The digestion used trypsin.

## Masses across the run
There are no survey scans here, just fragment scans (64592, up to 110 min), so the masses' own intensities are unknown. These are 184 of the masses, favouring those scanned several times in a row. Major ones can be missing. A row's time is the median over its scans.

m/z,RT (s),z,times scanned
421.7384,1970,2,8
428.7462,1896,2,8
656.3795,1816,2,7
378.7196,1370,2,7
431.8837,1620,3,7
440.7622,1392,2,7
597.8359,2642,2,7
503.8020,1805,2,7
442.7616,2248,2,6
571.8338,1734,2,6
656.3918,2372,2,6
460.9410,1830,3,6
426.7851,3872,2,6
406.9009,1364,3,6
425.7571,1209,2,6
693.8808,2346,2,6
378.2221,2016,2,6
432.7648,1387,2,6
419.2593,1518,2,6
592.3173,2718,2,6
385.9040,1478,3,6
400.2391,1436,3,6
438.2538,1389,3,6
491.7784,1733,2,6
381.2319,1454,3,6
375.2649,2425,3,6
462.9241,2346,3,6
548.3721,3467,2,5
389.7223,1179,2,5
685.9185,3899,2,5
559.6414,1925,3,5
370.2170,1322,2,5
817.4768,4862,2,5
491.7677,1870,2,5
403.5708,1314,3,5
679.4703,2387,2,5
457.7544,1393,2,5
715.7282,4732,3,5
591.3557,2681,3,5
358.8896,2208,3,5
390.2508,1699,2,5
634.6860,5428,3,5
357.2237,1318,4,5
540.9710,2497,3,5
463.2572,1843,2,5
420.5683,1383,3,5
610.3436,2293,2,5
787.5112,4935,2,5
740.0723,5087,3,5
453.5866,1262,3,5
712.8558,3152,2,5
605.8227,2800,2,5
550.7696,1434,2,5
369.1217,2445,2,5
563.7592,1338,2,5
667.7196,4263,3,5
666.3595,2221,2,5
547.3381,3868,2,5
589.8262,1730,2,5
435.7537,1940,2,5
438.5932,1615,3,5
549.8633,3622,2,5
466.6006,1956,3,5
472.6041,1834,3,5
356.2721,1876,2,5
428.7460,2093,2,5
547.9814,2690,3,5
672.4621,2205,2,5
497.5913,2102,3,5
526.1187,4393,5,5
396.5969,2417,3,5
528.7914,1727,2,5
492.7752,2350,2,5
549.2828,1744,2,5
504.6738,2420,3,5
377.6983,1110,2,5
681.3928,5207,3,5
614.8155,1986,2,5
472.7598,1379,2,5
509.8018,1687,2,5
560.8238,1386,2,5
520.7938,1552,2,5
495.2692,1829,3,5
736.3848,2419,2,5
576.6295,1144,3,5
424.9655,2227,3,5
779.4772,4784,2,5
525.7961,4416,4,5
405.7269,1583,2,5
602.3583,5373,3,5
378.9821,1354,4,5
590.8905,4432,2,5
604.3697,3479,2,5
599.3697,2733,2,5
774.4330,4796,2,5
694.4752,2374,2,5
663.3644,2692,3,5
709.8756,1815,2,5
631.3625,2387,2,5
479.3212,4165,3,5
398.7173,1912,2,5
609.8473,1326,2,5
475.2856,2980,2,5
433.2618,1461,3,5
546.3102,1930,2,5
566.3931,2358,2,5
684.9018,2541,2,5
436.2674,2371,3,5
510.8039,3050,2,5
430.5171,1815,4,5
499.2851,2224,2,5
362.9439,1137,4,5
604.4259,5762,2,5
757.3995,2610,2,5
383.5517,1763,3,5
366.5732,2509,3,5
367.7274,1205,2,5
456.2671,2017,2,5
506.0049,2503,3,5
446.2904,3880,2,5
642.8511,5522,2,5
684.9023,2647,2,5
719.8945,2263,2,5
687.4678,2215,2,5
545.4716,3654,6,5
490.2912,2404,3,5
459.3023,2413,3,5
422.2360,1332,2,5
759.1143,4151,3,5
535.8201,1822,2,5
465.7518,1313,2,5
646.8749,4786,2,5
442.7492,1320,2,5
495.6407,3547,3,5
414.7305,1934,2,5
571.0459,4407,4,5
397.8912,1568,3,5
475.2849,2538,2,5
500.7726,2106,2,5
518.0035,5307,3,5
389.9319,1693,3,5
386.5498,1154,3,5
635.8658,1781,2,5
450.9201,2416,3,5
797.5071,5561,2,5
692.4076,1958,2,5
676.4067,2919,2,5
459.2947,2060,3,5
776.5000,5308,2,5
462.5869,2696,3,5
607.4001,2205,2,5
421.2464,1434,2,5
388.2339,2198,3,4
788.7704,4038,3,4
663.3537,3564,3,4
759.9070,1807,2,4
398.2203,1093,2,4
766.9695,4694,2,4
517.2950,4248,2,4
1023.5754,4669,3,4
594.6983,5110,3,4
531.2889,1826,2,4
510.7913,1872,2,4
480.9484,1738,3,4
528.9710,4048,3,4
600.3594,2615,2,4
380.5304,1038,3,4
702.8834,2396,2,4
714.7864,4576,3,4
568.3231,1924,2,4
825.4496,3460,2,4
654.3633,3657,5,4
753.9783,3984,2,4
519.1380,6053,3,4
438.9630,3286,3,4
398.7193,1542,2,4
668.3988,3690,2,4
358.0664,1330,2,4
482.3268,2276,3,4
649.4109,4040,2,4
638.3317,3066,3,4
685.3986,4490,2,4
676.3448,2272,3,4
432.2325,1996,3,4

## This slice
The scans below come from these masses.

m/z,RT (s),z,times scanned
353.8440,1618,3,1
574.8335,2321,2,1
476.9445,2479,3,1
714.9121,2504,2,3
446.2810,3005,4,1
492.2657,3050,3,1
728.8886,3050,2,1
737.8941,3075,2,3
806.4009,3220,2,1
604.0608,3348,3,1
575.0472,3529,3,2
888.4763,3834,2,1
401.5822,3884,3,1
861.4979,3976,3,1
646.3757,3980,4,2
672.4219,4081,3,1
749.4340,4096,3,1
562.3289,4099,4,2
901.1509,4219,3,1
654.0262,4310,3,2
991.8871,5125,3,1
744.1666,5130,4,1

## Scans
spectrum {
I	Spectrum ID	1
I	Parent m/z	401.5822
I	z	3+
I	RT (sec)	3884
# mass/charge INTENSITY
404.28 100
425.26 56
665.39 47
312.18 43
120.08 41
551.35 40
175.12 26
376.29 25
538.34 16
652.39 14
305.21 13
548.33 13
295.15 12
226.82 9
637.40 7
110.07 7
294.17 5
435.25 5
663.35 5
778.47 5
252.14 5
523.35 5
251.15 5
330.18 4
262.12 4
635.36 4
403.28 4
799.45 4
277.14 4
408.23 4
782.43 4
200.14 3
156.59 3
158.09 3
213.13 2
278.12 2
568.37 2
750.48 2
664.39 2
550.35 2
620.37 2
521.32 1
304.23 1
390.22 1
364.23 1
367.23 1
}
Peaks accounted for:
- y1 +R, 175.12
- y2 +H, 312.18
- y2²⁺, 156.59
- y3 +I, 425.26
- y3²⁺, 213.13
- y4 +I, 538.34
- y5 +N, 652.39
- y6 +F, 799.45
- b1 +[+304.2071]-V, 404.28
- b2 +F, 551.35
- b3 +N, 665.39
- b4 +I, 778.47
- y1-NH3, 158.09
- y2-H2O, 294.17
- y2-NH3, 295.15
- y3-NH3, 408.23
- y4-NH3, 521.32
- y5-NH3, 635.36
- y6-NH3, 782.43
- a1, 376.29
- a2, 523.35
- a3, 637.40
- a4, 750.48
- IH internal, 251.15
- FN internal, 262.12
- IIH internal, 364.23
- imm. H, 110.07
- imm. F, 120.08
- tag ion, 305.21
Candidate sequences:
#1 [+304.2071]-VFNIIHR (0.99)

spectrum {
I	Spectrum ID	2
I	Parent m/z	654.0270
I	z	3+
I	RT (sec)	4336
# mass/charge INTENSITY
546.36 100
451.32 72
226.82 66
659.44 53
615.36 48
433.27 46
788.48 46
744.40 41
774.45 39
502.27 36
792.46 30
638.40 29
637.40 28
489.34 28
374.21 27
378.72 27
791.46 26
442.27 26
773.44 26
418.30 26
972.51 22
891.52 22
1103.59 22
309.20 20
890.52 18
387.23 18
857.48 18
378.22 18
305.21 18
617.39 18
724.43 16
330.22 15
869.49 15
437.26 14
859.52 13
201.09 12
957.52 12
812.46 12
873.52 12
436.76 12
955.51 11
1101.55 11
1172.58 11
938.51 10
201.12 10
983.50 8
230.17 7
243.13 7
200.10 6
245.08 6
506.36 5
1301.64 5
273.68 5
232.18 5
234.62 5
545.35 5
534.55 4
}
Peaks accounted for:
- y3 +AQR, 374.21
- y4 +Q, 502.27
- y5 +I, 615.36
- y6 +E, 744.40
- y7 +L, 857.48
- y8 +D, 972.51
- y9 +E, 1101.55
- y11 +EA, 1301.64
- b1 +[+304.2071]-Q, 433.27
- b2 +L, 546.36
- b3 +L, 659.44
- b4 +E, 788.48
- b5 +A, 859.52
- b7 +ED, 1103.59
- tag ion, 305.21
Candidate sequences:
#1 [+304.2071]-QLLEAEDLEIQAQR (0.99)
Probable second peptide in the scan: [+304.2071]-LAQSSVLSGSSWK[+304.2071], 3+, precursor 653.38. Ions: y1 451.32, b2 489.34, b3 617.39, y2 637.40, y3 724.43, b5 791.46, b6 890.52, y6 955.51

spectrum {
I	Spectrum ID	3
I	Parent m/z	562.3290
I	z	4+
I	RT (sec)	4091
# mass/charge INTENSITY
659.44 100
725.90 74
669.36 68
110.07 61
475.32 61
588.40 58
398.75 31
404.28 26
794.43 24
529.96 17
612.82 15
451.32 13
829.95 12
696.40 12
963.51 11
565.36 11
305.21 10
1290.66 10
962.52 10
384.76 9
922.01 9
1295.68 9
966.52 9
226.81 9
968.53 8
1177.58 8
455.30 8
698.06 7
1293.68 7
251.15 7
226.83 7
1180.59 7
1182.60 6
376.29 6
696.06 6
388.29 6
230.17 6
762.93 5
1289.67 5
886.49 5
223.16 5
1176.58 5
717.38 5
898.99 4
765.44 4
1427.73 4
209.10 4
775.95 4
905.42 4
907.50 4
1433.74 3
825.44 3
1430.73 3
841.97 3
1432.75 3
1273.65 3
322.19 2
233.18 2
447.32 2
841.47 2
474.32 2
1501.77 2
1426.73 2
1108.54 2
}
Peaks accounted for:
- y1 +K[+304.2071], 451.32
- y2 +N, 565.36
- y3 +M, 696.40
- y4 +E, 825.44
- y7²⁺ +NRE, 612.82
- y8²⁺ +L, 669.36
- y9²⁺ +L, 725.90
- y10²⁺ +H, 794.43
- y10³⁺, 529.96
- y11²⁺ +A, 829.95
- y12²⁺ +L, 886.49
- y13²⁺ +A, 922.01
- b1 +[+304.2071]-V, 404.28
- b2 +A, 475.32
- b3 +L, 588.40
- b4 +A, 659.44
- b5²⁺ +H, 398.75
- b6²⁺ +L, 455.30
- b11²⁺, 775.95
- b12²⁺ +M, 841.47
- y9-NH3²⁺, 717.38
- a1, 376.29
- a2, 447.32
- AH internal, 209.10
- HL-CO internal, 223.16
- HL internal, 251.15
- LAH internal, 322.19
- imm. H, 110.07
- tag ion, 305.21
- b12²⁺ M+1, 841.97
Candidate sequences:
#1 [+304.2071]-VALAHLLNREEMNK[+304.2071] (0.99)

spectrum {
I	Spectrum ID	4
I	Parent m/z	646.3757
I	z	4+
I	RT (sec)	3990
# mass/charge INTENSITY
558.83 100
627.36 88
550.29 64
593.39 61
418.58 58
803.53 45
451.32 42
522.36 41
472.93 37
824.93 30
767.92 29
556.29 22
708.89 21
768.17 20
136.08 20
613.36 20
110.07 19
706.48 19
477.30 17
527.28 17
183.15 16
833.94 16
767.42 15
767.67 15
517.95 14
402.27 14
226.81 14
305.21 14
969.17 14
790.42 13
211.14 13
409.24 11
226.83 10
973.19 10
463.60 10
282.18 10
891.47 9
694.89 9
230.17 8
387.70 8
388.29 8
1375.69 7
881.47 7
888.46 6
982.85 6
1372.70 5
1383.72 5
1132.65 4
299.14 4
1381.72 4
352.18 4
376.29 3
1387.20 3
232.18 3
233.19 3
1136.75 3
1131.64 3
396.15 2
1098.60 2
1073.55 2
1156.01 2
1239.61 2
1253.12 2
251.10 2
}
Peaks accounted for:
- y1 +K[+304.2071], 451.32
- y2 +A, 522.36
- y3 +A, 593.39
- y4 +L, 706.48
- y5 +P, 803.53
- y5²⁺, 402.27
- b3²⁺ +[+304.2071]-DK[+304.2071]T, 477.30
- b4²⁺ +Y, 558.83
- b5²⁺ +H, 627.36
- b5³⁺, 418.58
- b6²⁺ +Y, 708.89
- b6³⁺, 472.93
- b7²⁺ +Y, 790.42
- b7³⁺, 527.28
- b8²⁺ +S, 833.94
- b8³⁺, 556.29
- b8-H2O²⁺, 824.93
- b9-H2O²⁺, 881.47
- LP-CO internal, 183.15
- LP internal, 211.14
- YS internal, 251.10
- PLA internal, 282.18
- imm. H, 110.07
- imm. Y, 136.08
- tag ion, 305.21
Candidate sequences:
#1 [+304.2071]-DK[+304.2071]TYHYYSLPLAAK[+304.2071] (0.99)

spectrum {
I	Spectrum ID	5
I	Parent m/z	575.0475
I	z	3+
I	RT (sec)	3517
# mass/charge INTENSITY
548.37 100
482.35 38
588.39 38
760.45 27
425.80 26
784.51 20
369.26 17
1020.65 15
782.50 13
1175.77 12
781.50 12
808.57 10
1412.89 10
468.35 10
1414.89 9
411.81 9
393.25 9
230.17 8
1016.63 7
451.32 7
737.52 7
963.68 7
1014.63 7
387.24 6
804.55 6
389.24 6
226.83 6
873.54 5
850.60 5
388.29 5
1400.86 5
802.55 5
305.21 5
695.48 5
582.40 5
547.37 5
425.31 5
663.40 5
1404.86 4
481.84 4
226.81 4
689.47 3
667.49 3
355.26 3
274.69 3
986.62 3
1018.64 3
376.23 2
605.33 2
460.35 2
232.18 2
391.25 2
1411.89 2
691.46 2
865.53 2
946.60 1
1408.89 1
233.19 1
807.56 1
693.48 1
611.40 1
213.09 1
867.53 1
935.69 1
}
Peaks accounted for:
- y1 +K[+304.2071], 451.32
- y2 +P, 548.37
- y2²⁺, 274.69
- y3 +D, 663.40
- y4 +P, 760.45
- y5 +L, 873.54
- y6 +I, 986.62
- b1 +[+304.2071]-K[+304.2071], 737.52
- b1²⁺, 369.26
- b2 +I, 850.60
- b2²⁺, 425.80
- b3 +L, 963.68
- b3²⁺, 482.35
- b5 +PD, 1175.77
- b5²⁺, 588.39
- a3, 935.69
- PD internal, 213.09
- tag ion, 305.21
Candidate sequences:
#1 [+304.2071]-K[+304.2071]ILPDPK[+304.2071] (0.99)

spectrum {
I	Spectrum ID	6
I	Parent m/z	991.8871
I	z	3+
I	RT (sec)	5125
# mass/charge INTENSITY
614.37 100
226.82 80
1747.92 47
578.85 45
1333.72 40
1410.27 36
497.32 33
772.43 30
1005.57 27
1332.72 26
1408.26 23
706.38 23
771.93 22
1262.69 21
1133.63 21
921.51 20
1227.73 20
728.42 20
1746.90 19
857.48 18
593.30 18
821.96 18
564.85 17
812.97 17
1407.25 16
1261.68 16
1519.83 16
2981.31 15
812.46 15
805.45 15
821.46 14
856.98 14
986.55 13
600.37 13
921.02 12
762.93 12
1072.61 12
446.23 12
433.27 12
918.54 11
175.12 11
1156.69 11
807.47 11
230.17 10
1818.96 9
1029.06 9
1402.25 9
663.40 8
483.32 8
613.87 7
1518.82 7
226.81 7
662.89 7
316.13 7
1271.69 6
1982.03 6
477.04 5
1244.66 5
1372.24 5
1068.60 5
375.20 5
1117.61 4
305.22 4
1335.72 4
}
Peaks accounted for:
- y1 +R, 175.12
- y3 +AE, 375.20
- y4 +A, 446.23
- y5 +F, 593.30
- y6 +L, 706.38
- y7 +V, 805.45
- y8 +L, 918.54
- y9 +S, 1005.57
- y10 +Q, 1133.63
- y11 +Q, 1261.68
- y12 +A, 1332.72
- y14 +SV, 1518.82
- y16 +PM, 1746.90
- b1 +[+304.2071]-Q, 433.27
- b3²⁺ +K[+304.2071]Q, 497.32
- b4 +Y, 1156.69
- b4²⁺, 578.85
- b5 +A, 1227.73
- b5²⁺, 614.37
- b6²⁺ +P, 662.89
- b7²⁺ +M, 728.42
- b8²⁺ +S, 771.93
- b9²⁺ +V, 821.46
- b10²⁺ +A, 856.98
- b11²⁺ +Q, 921.02
- y11-NH3, 1244.66
- b8-H2O²⁺, 762.93
- b9-H2O²⁺, 812.46
- PMS internal, 316.13
- tag ion, 305.22
- b6²⁺ M+1, 663.40
- b8²⁺ M+1, 772.43
- b9-H2O²⁺ M+1, 812.97
- b9²⁺ M+1, 821.96
- b10²⁺ M+1, 857.48
- b11²⁺ M+1, 921.51
- y11 M+1, 1262.69
- y12 M+1, 1333.72
Candidate sequences:
#1 [+304.2071]-QK[+304.2071]QYAPMSVAQQSLVLFAAER (0.99)

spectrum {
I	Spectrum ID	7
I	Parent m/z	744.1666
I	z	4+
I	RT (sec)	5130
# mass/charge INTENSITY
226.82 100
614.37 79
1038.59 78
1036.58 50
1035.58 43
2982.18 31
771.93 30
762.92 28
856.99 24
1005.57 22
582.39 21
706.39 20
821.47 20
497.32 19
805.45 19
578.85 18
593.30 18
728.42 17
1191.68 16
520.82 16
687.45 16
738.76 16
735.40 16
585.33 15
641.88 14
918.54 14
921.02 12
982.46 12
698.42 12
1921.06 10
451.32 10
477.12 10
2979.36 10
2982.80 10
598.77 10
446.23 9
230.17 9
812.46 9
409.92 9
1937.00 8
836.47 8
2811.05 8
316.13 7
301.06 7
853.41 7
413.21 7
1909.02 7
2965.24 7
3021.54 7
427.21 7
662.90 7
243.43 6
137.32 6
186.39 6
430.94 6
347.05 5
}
Same neutral mass as scan 6, in a different charge state and at about the same time. Shared peaks include that scan's b10²⁺, b11²⁺, y4, y5, y6, y7, y8 and y9.
Peaks accounted for:
- y4, 446.23
- y5 +F, 593.30
- y6 +L, 706.39
- y7 +V, 805.45
- y8 +L, 918.54
- y9 +S, 1005.57
- b3²⁺ +[+304.2071]-QK[+304.2071]Q, 497.32
- b4²⁺ +Y, 578.85
- b5²⁺ +A, 614.37
- b6²⁺ +P, 662.90
- b7²⁺ +M, 728.42
- b8²⁺ +S, 771.93
- b9²⁺ +V, 821.47
- b10²⁺ +A, 856.99
- b11²⁺ +Q, 921.02
- b8-H2O²⁺, 762.92
- b9-H2O²⁺, 812.46
- PMS internal, 316.13
Candidate sequences:
#1 [+304.2071]-QK[+304.2071]QYAPMSVAQQSLVLFAAER (0.99)

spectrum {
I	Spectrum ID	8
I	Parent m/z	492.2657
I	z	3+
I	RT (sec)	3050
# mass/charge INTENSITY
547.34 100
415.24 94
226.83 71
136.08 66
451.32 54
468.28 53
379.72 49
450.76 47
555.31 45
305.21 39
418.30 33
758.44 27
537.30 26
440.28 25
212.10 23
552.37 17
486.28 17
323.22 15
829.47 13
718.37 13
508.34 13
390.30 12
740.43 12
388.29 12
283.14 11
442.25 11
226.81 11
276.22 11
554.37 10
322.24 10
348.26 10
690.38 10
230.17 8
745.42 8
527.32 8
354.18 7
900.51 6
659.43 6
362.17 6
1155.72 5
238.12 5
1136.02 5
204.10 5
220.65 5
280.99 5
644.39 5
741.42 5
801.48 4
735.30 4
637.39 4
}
Peaks accounted for:
- y2 +AN, 204.10
- y4 +TG, 362.17
- b1 +[+304.2071]-I, 418.30
- b2 +E, 547.34
- b3 +P, 644.39
- b4 +N, 758.44
- b5 +A, 829.47
- b6 +A, 900.51
- b4-H2O, 740.43
- a1, 390.30
- a5, 801.48
- PNA internal, 283.14
- PNAA internal, 354.18
- tag ion, 305.21
Candidate sequences:
#1 [+304.2071]-IEPNAAAAATGAN (0.99)

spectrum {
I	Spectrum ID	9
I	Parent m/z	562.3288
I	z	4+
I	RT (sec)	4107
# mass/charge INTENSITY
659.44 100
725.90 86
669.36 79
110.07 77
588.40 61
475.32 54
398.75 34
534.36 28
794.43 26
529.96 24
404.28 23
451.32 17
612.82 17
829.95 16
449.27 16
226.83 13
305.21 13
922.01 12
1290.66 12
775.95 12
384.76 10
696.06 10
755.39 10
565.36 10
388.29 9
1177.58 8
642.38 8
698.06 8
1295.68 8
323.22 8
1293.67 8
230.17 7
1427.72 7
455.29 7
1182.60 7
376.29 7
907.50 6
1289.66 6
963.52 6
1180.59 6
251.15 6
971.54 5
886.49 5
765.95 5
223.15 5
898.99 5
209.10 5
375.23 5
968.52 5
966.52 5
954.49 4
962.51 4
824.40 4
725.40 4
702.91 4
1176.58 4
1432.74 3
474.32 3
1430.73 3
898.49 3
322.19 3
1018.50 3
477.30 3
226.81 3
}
The same precursor as scan 3 and at about the same time. The peaks in common include scan 3's y7²⁺, y8²⁺, y9²⁺, y10²⁺, y10³⁺, y11²⁺, y12²⁺ and y13²⁺.
Peaks accounted for:
- y1 +K[+304.2071], 451.32
- y2 +N, 565.36
- y5 +EEM, 954.49
- y7²⁺ +NR, 612.82
- y8²⁺ +L, 669.36
- y9²⁺ +L, 725.90
- y10²⁺ +H, 794.43
- y10³⁺, 529.96
- y11²⁺ +A, 829.95
- y12²⁺ +L, 886.49
- y13²⁺ +A, 922.01
- b1 +[+304.2071]-V, 404.28
- b2 +A, 475.32
- b3 +L, 588.40
- b4 +A, 659.44
- b5²⁺ +H, 398.75
- b6²⁺ +L, 455.29
- b11²⁺, 775.95
- b13²⁺ +MN, 898.49
- b10-NH3²⁺, 702.91
- a1, 376.29
- AH internal, 209.10
- HL-CO internal, 223.15
- HL internal, 251.15
- LAH internal, 322.19
- imm. H, 110.07
- tag ion, 305.21
- b13²⁺ M+1, 898.99
Candidate sequences:
#1 [+304.2071]-VALAHLLNREEMNK[+304.2071] (0.99)

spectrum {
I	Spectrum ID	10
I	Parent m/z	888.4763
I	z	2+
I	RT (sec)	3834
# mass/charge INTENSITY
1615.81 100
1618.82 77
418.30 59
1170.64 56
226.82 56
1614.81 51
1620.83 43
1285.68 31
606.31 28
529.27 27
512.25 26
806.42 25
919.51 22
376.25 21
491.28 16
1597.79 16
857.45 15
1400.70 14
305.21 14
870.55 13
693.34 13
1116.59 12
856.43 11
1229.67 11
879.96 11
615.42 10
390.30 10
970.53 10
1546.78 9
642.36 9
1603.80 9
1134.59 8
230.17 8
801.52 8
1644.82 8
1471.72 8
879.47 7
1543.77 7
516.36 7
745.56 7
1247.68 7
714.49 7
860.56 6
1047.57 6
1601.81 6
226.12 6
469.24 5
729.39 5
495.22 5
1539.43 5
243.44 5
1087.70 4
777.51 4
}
Peaks accounted for:
- y4, 529.27
- y5 +L, 642.36
- y6 +S, 729.39
- y7 +Q, 857.45
- y8 +I, 970.53
- y10 +SL, 1170.64
- y11 +D, 1285.68
- y12 +D, 1400.70
- b1 +[+304.2071]-A, 376.25
- b2 +D, 491.28
- b3 +D, 606.31
- b4 +S, 693.34
- b5 +L, 806.42
- b6 +I, 919.51
- b7 +Q, 1047.57
- b8 +S, 1134.59
- b9 +L, 1247.68
- y4-NH3, 512.25
- b8-H2O, 1116.59
- b9-H2O, 1229.67
- precursor-H2O²⁺, 879.47
- precursor-NH3²⁺, 879.96
- PQ internal, 226.12
- tag ion, 305.21
Candidate sequences:
#1 [+304.2071]-ADDSLIQSLPQER (0.99)

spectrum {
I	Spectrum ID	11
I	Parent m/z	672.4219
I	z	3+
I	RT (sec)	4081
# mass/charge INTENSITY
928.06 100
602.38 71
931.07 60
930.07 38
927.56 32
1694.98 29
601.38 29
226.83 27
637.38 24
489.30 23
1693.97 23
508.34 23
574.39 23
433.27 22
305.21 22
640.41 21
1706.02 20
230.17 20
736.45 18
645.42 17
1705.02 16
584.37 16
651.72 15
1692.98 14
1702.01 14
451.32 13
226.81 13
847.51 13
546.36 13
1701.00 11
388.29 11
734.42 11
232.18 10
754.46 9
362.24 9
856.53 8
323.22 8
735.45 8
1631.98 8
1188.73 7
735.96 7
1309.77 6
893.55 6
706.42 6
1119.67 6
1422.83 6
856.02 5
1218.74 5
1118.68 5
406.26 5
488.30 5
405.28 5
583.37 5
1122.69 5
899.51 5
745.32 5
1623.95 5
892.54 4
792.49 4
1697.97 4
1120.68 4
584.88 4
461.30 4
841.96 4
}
Peaks accounted for:
- y1 +K[+304.2071], 451.32
- y2 +G, 508.34
- y3 +E, 637.38
- y4 +V, 736.45
- y5²⁺ +K[+304.2071], 584.88
- b1 +[+304.2071]-G, 362.24
- b2 +A, 433.27
- b3 +I, 546.36
- b5 +GM, 734.42
- b6 +L, 847.51
- b7²⁺ +K[+304.2071], 640.41
- b9²⁺ +VE, 754.46
- a2, 405.28
- a5, 706.42
- tag ion, 305.21
Candidate sequences:
#1 [+304.2071]-GAIGMLK[+304.2071]VEGK[+304.2071] (0.99)

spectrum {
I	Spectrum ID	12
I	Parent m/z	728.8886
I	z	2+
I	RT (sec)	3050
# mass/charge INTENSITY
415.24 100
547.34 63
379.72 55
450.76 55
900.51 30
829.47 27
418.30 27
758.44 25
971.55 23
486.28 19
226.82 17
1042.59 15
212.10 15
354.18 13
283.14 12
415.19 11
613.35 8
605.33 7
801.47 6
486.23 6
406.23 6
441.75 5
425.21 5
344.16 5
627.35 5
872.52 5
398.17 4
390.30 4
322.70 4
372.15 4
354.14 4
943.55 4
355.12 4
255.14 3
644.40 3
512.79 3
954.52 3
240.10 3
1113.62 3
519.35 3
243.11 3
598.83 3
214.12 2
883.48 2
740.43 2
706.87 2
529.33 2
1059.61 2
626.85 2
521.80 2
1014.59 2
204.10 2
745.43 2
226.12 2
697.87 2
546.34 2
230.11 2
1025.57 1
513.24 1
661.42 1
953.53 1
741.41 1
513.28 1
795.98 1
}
Relative to scan 8, the neutral mass is about 18.01 Da lighter. Recurring here: that scan's b1, b2, b3, b4, b5, b6 and y2. Shifted by that mass: scan 8's y4 to 344.16.
Peaks accounted for:
- y2 +AN, 204.10
- y4 +T[-18.0106]G, 344.16
- y5 +A, 415.19
- y6 +A, 486.23
- b1 +[+304.2071]-I, 418.30
- b2 +E, 547.34
- b3 +P, 644.40
- b4 +N, 758.44
- b5 +A, 829.47
- b6 +A, 900.51
- b7 +A, 971.55
- b8 +A, 1042.59
- b9 +A, 1113.62
- y3-H2O, 243.11
- y5-NH3, 398.17
- b2-H2O, 529.33
- b4-H2O, 740.43
- b4-NH3, 741.41
- b6-NH3, 883.48
- b7-H2O, 953.53
- b7-NH3, 954.52
- a1, 390.30
- a2, 519.35
- a5, 801.47
- a6, 872.52
- a7, 943.55
- a8, 1014.59
- PN internal, 212.10
- AAA internal, 214.12
- AAT[-18.0106] internal, 226.12
- PNA internal, 283.14
- PNAA internal, 354.18
- PNAAA internal, 425.21
Candidate sequences:
#1 [+304.2071]-IEPNAAAAAT[-18.0106]GAN (0.90)

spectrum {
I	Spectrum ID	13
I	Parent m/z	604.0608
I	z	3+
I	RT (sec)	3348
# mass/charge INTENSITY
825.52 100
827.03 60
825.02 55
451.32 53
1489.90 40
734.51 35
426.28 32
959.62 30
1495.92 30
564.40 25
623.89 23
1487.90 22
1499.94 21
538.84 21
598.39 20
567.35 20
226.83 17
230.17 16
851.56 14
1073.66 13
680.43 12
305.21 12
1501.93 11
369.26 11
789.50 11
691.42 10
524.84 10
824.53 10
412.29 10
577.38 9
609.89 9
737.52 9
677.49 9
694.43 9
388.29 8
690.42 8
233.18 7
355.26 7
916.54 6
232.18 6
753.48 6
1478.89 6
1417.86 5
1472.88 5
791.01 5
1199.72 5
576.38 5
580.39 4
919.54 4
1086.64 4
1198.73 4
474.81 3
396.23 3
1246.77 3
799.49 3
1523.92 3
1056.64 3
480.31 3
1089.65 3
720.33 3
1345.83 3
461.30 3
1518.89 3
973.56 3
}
Peaks accounted for:
- y1 +K[+304.2071], 451.32
- y2 +L, 564.40
- y3 +L, 677.49
- y4 +G, 734.51
- y6 +PQ, 959.62
- y6²⁺, 480.31
- y7 +N, 1073.66
- b1 +[+304.2071]-K[+304.2071], 737.52
- b1²⁺, 369.26
- b2 +N, 851.56
- b2²⁺, 426.28
- b3²⁺ +P, 474.81
- b4²⁺ +Q, 538.84
- b5²⁺ +G, 567.35
- b6 +L, 1246.77
- b6²⁺, 623.89
- b7²⁺ +L, 680.43
- y7-NH3, 1056.64
- precursor-NH3³⁺, 598.39
- PQGL internal, 396.23
- tag ion, 305.21
Candidate sequences:
#1 [+304.2071]-K[+304.2071]NPQGLLK[+304.2071] (0.99)

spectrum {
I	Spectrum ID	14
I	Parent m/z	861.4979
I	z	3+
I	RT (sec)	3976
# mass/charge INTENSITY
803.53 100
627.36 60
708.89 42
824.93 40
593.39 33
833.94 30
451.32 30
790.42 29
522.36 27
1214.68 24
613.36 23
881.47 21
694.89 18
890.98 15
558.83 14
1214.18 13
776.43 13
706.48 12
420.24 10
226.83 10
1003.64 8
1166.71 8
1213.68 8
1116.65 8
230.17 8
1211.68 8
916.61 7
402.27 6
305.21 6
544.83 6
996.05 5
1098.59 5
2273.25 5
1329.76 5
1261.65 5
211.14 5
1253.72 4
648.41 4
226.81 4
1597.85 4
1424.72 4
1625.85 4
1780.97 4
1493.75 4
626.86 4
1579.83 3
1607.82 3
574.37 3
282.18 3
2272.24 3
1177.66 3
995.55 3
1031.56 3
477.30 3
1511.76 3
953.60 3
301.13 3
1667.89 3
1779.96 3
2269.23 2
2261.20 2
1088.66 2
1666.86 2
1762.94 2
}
Same neutral mass as scan 4, at another charge and at about the same time. The peaks in common include scan 4's b7²⁺, b8²⁺, y1, y2, y3, y4, y5 and y5²⁺.
Peaks accounted for:
- y1 +K[+304.2071], 451.32
- y2 +A, 522.36
- y3 +A, 593.39
- y4 +L, 706.48
- y5 +P, 803.53
- y5²⁺, 402.27
- y6 +L, 916.61
- y7 +S, 1003.64
- y8 +Y, 1166.71
- y9 +Y, 1329.76
- b1 +[+304.2071]-D, 420.24
- b3 +K[+304.2071]T, 953.60
- b3²⁺, 477.30
- b4 +Y, 1116.65
- b4²⁺, 558.83
- b5 +H, 1253.72
- b5²⁺, 627.36
- b6²⁺ +Y, 708.89
- b7 +Y, 1579.83
- b7²⁺, 790.42
- b8 +S, 1666.86
- b8²⁺, 833.94
- b9 +L, 1779.96
- b11²⁺ +PL, 995.55
- b8-H2O²⁺, 824.93
- b9-NH3, 1762.94
- b9-H2O²⁺, 881.47
- a4, 1088.66
- LP internal, 211.14
- PLA internal, 282.18
- YH internal, 301.13
- tag ion, 305.21
- b11²⁺ M+1, 996.05
- b9 M+1, 1780.97
Candidate sequences:
#1 [+304.2071]-DK[+304.2071]TYHYYSLPLAAK[+304.2071] (0.99)

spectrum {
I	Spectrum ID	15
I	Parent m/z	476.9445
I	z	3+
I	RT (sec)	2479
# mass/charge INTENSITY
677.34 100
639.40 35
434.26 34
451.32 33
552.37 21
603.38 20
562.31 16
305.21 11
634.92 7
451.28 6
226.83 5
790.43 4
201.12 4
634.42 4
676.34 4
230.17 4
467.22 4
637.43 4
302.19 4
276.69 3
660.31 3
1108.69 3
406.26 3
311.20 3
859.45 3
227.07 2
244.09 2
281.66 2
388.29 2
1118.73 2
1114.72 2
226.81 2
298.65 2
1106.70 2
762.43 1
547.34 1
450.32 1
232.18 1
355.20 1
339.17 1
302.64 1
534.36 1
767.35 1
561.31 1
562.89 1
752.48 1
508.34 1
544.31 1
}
Peaks accounted for:
- y1 +K[+304.2071], 451.32
- y2 +T, 552.37
- y2²⁺, 276.69
- y3 +S, 639.40
- y4 +I, 752.48
- b1 +[+304.2071]-E, 434.26
- b2 +Q, 562.31
- b3 +D, 677.34
- b4 +I, 790.43
- y2-H2O, 534.36
- y3-H2O²⁺, 311.20
- b2-H2O, 544.31
- b3-NH3, 660.31
- b5-H2O, 859.45
- a1, 406.26
- a4, 762.43
- IS internal, 201.12
- QD internal, 244.09
- tag ion, 305.21
Candidate sequences:
#1 [+304.2071]-EQDISTK[+304.2071] (0.99)

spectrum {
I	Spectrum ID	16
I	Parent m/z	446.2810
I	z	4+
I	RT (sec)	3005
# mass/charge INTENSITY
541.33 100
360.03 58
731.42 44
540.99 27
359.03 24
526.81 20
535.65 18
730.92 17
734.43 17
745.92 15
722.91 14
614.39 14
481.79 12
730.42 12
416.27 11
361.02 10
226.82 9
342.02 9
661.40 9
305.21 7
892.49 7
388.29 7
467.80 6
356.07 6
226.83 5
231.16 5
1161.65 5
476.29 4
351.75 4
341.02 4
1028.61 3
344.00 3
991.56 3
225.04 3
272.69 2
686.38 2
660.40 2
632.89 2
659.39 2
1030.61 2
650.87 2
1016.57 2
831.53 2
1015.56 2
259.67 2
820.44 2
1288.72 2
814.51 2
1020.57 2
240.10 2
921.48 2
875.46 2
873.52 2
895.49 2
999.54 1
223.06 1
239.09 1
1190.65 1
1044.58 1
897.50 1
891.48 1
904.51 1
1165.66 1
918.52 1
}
Peaks accounted for:
- y5²⁺, 476.29
- y6²⁺ +T, 526.81
- y8²⁺ +LV, 632.89
- y9²⁺ +G, 661.40
- b1²⁺ +[+304.2071]-R, 231.16
- b2²⁺ +G, 259.67
- b5 +LVT, 831.53
- b5²⁺, 416.27
- b6²⁺ +M, 481.79
- b3-NH3, 614.39
- b5-NH3, 814.51
- tag ion, 305.21
Candidate sequences:
#1 [+304.2071]-RGLVTMVNK[+304.2071]R (0.90)

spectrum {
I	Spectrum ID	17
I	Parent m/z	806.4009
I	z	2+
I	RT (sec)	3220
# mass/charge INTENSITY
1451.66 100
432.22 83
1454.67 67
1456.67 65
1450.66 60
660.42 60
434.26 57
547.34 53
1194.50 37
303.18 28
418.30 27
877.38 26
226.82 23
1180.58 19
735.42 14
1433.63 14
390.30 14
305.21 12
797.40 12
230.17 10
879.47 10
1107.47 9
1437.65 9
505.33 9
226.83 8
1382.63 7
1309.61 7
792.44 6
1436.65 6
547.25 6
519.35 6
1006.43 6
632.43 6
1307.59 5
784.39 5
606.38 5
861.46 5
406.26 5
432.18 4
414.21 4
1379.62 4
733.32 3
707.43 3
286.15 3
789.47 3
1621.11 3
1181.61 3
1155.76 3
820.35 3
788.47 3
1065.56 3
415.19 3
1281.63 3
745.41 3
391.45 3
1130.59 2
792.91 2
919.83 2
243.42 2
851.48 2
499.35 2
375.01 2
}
Peaks accounted for:
- y3 +GAR, 303.18
- y4 +E, 432.22
- y5 +D, 547.25
- y6 +W, 733.32
- y7 +S, 820.35
- y8 +G, 877.38
- y9 +E, 1006.43
- y10 +T, 1107.47
- y11 +S, 1194.50
- b1 +[+304.2071]-L, 418.30
- b2 +S, 505.33
- b3 +T, 606.38
- b4 +E, 735.42
- b5 +G, 792.44
- b6 +S, 879.47
- b8 +WD, 1180.58
- b9 +E, 1309.61
- y3-NH3, 286.15
- y4-H2O, 414.21
- y4-NH3, 415.19
- b6-H2O, 861.46
- a1, 390.30
- a4, 707.43
- a6, 851.48
- a9, 1281.63
- precursor-H2O²⁺, 797.40
- tag ion, 305.21
Candidate sequences:
#1 [+304.2071]-LSTEGSWDEGAR (0.99)

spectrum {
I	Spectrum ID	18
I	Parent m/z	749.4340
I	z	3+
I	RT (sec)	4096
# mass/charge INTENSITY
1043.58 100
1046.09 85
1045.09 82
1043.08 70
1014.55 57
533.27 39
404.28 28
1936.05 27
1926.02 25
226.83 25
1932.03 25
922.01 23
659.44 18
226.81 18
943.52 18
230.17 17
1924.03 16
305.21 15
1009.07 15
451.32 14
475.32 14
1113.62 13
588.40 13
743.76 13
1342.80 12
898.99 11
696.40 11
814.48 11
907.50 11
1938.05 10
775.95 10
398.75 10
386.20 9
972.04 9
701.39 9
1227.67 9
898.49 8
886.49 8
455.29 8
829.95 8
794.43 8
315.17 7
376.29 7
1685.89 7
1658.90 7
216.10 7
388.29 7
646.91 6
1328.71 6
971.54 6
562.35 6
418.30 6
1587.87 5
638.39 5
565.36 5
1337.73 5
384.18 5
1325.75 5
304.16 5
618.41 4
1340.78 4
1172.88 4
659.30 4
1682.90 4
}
Same neutral mass as scan 9, in a different charge state and at about the same time. Recurring here: scan 9's b11²⁺, b13²⁺, y1, y2, y10²⁺, y11²⁺, y12²⁺ and y13²⁺.
Peaks accounted for:
- y1 +K[+304.2071], 451.32
- y2 +N, 565.36
- y3 +M, 696.40
- y10, 1587.87
- y10²⁺, 794.43
- y11 +A, 1658.90
- y11²⁺, 829.95
- y12²⁺ +L, 886.49
- y13²⁺ +A, 922.01
- b1 +[+304.2071]-V, 404.28
- b2 +A, 475.32
- b3 +L, 588.40
- b4 +A, 659.44
- b5²⁺ +H, 398.75
- b6²⁺ +L, 455.29
- b9²⁺ +LNR, 646.91
- b11²⁺ +EE, 775.95
- b13²⁺ +MN, 898.49
- b9-NH3²⁺, 638.39
- a1, 376.29
- precursor-NH3³⁺, 743.76
- tag ion, 305.21
- b13²⁺ M+1, 898.99
Candidate sequences:
#1 [+304.2071]-VALAHLLNREEMNK[+304.2071] (0.99)

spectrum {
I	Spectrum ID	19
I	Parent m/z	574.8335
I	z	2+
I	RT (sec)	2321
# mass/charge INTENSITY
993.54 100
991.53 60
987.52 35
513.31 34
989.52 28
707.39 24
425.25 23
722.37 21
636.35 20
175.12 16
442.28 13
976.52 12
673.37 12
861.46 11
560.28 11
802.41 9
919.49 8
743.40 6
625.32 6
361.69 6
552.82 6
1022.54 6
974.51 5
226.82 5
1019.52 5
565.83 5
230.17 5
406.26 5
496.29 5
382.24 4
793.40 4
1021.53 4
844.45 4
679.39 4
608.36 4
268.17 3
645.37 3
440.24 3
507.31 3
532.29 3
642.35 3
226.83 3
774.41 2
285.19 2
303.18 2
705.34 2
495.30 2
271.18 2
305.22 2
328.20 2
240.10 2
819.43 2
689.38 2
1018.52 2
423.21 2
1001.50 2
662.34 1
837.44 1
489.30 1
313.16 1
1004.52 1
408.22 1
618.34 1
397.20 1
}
Peaks accounted for:
- y1 +R, 175.12
- y4 +PGL, 442.28
- y5 +A, 513.31
- y6 +E, 642.35
- y7 +T, 743.40
- b1 +[+304.2071]-T, 406.26
- b2 +T, 507.31
- b3 +E, 636.35
- b4 +A, 707.39
- b6 +PG, 861.46
- y2-NH3, 271.18
- y3-NH3, 328.20
- y4-NH3, 425.25
- y5-NH3, 496.29
- b2-H2O, 489.30
- b3-H2O, 618.34
- b4-H2O, 689.38
- a3, 608.36
- a4, 679.39
- precursor-H2O²⁺, 565.83
- PGL internal, 268.17
- tag ion, 305.22
Candidate sequences:
#1 [+304.2071]-TTEAPGLR (0.99)

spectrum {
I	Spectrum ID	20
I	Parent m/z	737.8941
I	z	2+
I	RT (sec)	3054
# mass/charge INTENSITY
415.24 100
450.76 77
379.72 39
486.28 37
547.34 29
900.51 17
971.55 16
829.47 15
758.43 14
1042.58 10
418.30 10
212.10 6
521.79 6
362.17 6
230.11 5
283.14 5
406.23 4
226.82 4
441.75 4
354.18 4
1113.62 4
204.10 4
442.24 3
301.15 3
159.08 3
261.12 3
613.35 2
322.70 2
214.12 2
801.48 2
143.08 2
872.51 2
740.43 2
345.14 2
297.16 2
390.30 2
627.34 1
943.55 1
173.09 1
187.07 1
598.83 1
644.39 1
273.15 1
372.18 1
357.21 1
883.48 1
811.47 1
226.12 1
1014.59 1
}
The same neutral mass as scan 8, at another charge and at about the same time. Recurring here: that scan's b1, b2, b3, b4, b5, b6, y2 and y4.
Peaks accounted for:
- y2 +AN, 204.10
- y3 +G, 261.12
- y4 +T, 362.17
- b1 +[+304.2071]-I, 418.30
- b2 +E, 547.34
- b3 +P, 644.39
- b4 +N, 758.43
- b5 +A, 829.47
- b6 +A, 900.51
- b7 +A, 971.55
- b8 +A, 1042.58
- b9 +A, 1113.62
- y2-NH3, 187.07
- y4-NH3, 345.14
- b4-H2O, 740.43
- b5-H2O, 811.47
- b6-NH3, 883.48
- a1, 390.30
- a5, 801.48
- a6, 872.51
- a7, 943.55
- a8, 1014.59
- ATG-H2O internal, 212.10
- AAA internal, 214.12
- ATG internal, 230.11
- PNA internal, 283.14
- AATG internal, 301.15
- PNAA internal, 354.18
Candidate sequences:
#1 [+304.2071]-IEPNAAAAATGAN (0.99)

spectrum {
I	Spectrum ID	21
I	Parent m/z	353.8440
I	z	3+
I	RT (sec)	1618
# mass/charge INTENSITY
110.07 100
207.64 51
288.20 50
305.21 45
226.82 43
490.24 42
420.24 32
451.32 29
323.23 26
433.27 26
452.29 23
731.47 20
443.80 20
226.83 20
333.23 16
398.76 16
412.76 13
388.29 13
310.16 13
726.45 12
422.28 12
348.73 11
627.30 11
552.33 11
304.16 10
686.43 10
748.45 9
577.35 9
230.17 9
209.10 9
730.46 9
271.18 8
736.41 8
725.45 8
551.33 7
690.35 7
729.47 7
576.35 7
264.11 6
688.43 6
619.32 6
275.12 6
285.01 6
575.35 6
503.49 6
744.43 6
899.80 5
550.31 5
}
Peaks accounted for: no assignments
Candidate sequences: no confident match

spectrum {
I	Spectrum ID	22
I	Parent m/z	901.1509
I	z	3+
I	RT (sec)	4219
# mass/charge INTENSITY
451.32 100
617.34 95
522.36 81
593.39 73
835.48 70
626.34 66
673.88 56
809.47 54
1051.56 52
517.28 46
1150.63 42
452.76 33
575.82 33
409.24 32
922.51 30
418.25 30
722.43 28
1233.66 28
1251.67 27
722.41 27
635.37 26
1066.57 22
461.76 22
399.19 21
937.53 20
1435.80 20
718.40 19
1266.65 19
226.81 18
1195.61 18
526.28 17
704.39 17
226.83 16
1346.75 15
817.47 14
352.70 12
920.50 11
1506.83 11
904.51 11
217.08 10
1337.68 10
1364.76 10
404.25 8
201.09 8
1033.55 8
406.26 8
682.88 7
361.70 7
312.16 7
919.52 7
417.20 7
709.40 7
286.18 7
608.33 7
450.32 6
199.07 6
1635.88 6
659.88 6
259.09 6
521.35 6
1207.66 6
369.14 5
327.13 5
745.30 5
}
Peaks accounted for:
- y1 +K[+304.2071], 451.32
- y2 +A, 522.36
- y3 +A, 593.39
- y4 +E, 722.43
- y5 +S, 809.47
- y6 +Q, 937.53
- y7 +E, 1066.57
- y8 +E, 1195.61
- y9 +A, 1266.65
- y10 +A, 1337.68
- b1 +[+304.2071]-T, 406.26
- b3 +TQ, 635.37
- b5 +SI, 835.48
- b6 +S, 922.51
- b7 +E, 1051.56
- b8 +V, 1150.63
- b9 +T, 1251.67
- b10 +L, 1364.76
- b11 +A, 1435.80
- b12 +A, 1506.83
- b13 +E, 1635.88
- y6-H2O, 919.52
- y6-NH3, 920.50
- b4-H2O, 704.39
- b5-H2O, 817.47
- b6-H2O, 904.51
- b7-H2O, 1033.55
- b9-H2O, 1233.66
- b10-H2O, 1346.75
- SE-H2O internal, 199.07
- AE internal, 201.09
- SE internal, 217.08
- EE internal, 259.09
- TLA internal, 286.18
- SISE internal, 417.20
Candidate sequences:
#1 [+304.2071]-TTQSISEVTLAAEEQSEAAK[+304.2071] (0.99)

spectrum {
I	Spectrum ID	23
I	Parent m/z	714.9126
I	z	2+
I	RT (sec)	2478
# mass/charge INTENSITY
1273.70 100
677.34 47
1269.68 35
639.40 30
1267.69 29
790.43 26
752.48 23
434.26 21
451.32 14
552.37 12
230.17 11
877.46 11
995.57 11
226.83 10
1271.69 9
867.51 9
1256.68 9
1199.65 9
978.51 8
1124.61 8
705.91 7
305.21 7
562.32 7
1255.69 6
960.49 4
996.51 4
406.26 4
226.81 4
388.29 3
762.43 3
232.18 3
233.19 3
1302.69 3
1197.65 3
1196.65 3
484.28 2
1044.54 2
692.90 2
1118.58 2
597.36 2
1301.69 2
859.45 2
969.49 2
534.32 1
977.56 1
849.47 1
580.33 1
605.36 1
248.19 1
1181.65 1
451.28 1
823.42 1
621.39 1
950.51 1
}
The same neutral mass as scan 15, in a different charge state and at about the same time. Shared peaks include scan 15's b1, b2, b3, b4, y1, y2, y3 and y4.
Peaks accounted for:
- y1 +K[+304.2071], 451.32
- y2 +T, 552.37
- y3 +S, 639.40
- y4 +I, 752.48
- y5 +D, 867.51
- y6 +Q, 995.57
- b1 +[+304.2071]-E, 434.26
- b2 +Q, 562.32
- b3 +D, 677.34
- b4 +I, 790.43
- b5 +S, 877.46
- b6 +T, 978.51
- y3-H2O, 621.39
- y6-H2O, 977.56
- b5-H2O, 859.45
- b6-H2O, 960.49
- a1, 406.26
- a2, 534.32
- a4, 762.43
- a6, 950.51
- precursor-H2O²⁺, 705.91
- tag ion, 305.21
Candidate sequences:
#1 [+304.2071]-EQDISTK[+304.2071] (0.99)

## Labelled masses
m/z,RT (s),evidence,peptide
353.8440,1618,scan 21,unknown
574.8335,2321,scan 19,[+304.2071]-TTEAPGLR
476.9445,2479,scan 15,[+304.2071]-EQDISTK[+304.2071]
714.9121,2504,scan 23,[+304.2071]-EQDISTK[+304.2071]
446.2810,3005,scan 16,[+304.2071]-RGLVTMVNK[+304.2071]R
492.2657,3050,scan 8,[+304.2071]-IEPNAAAAATGAN
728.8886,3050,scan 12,[+304.2071]-IEPNAAAAAT[-18.0106]GAN
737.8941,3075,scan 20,[+304.2071]-IEPNAAAAATGAN
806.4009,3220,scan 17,[+304.2071]-LSTEGSWDEGAR
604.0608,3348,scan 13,[+304.2071]-K[+304.2071]NPQGLLK[+304.2071]
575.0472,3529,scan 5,[+304.2071]-K[+304.2071]ILPDPK[+304.2071]
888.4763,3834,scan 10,[+304.2071]-ADDSLIQSLPQER
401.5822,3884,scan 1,[+304.2071]-VFNIIHR
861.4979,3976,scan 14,[+304.2071]-DK[+304.2071]TYHYYSLPLAAK[+304.2071]
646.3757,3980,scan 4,[+304.2071]-DK[+304.2071]TYHYYSLPLAAK[+304.2071]
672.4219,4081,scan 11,[+304.2071]-GAIGMLK[+304.2071]VEGK[+304.2071]
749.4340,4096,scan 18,[+304.2071]-VALAHLLNREEMNK[+304.2071]
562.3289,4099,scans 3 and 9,[+304.2071]-VALAHLLNREEMNK[+304.2071]
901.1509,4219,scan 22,[+304.2071]-TTQSISEVTLAAEEQSEAAK[+304.2071]
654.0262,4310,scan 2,[+304.2071]-QLLEAEDLEIQAQR
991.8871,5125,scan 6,[+304.2071]-QK[+304.2071]QYAPMSVAQQSLVLFAAER
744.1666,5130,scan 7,[+304.2071]-QK[+304.2071]QYAPMSVAQQSLVLFAAER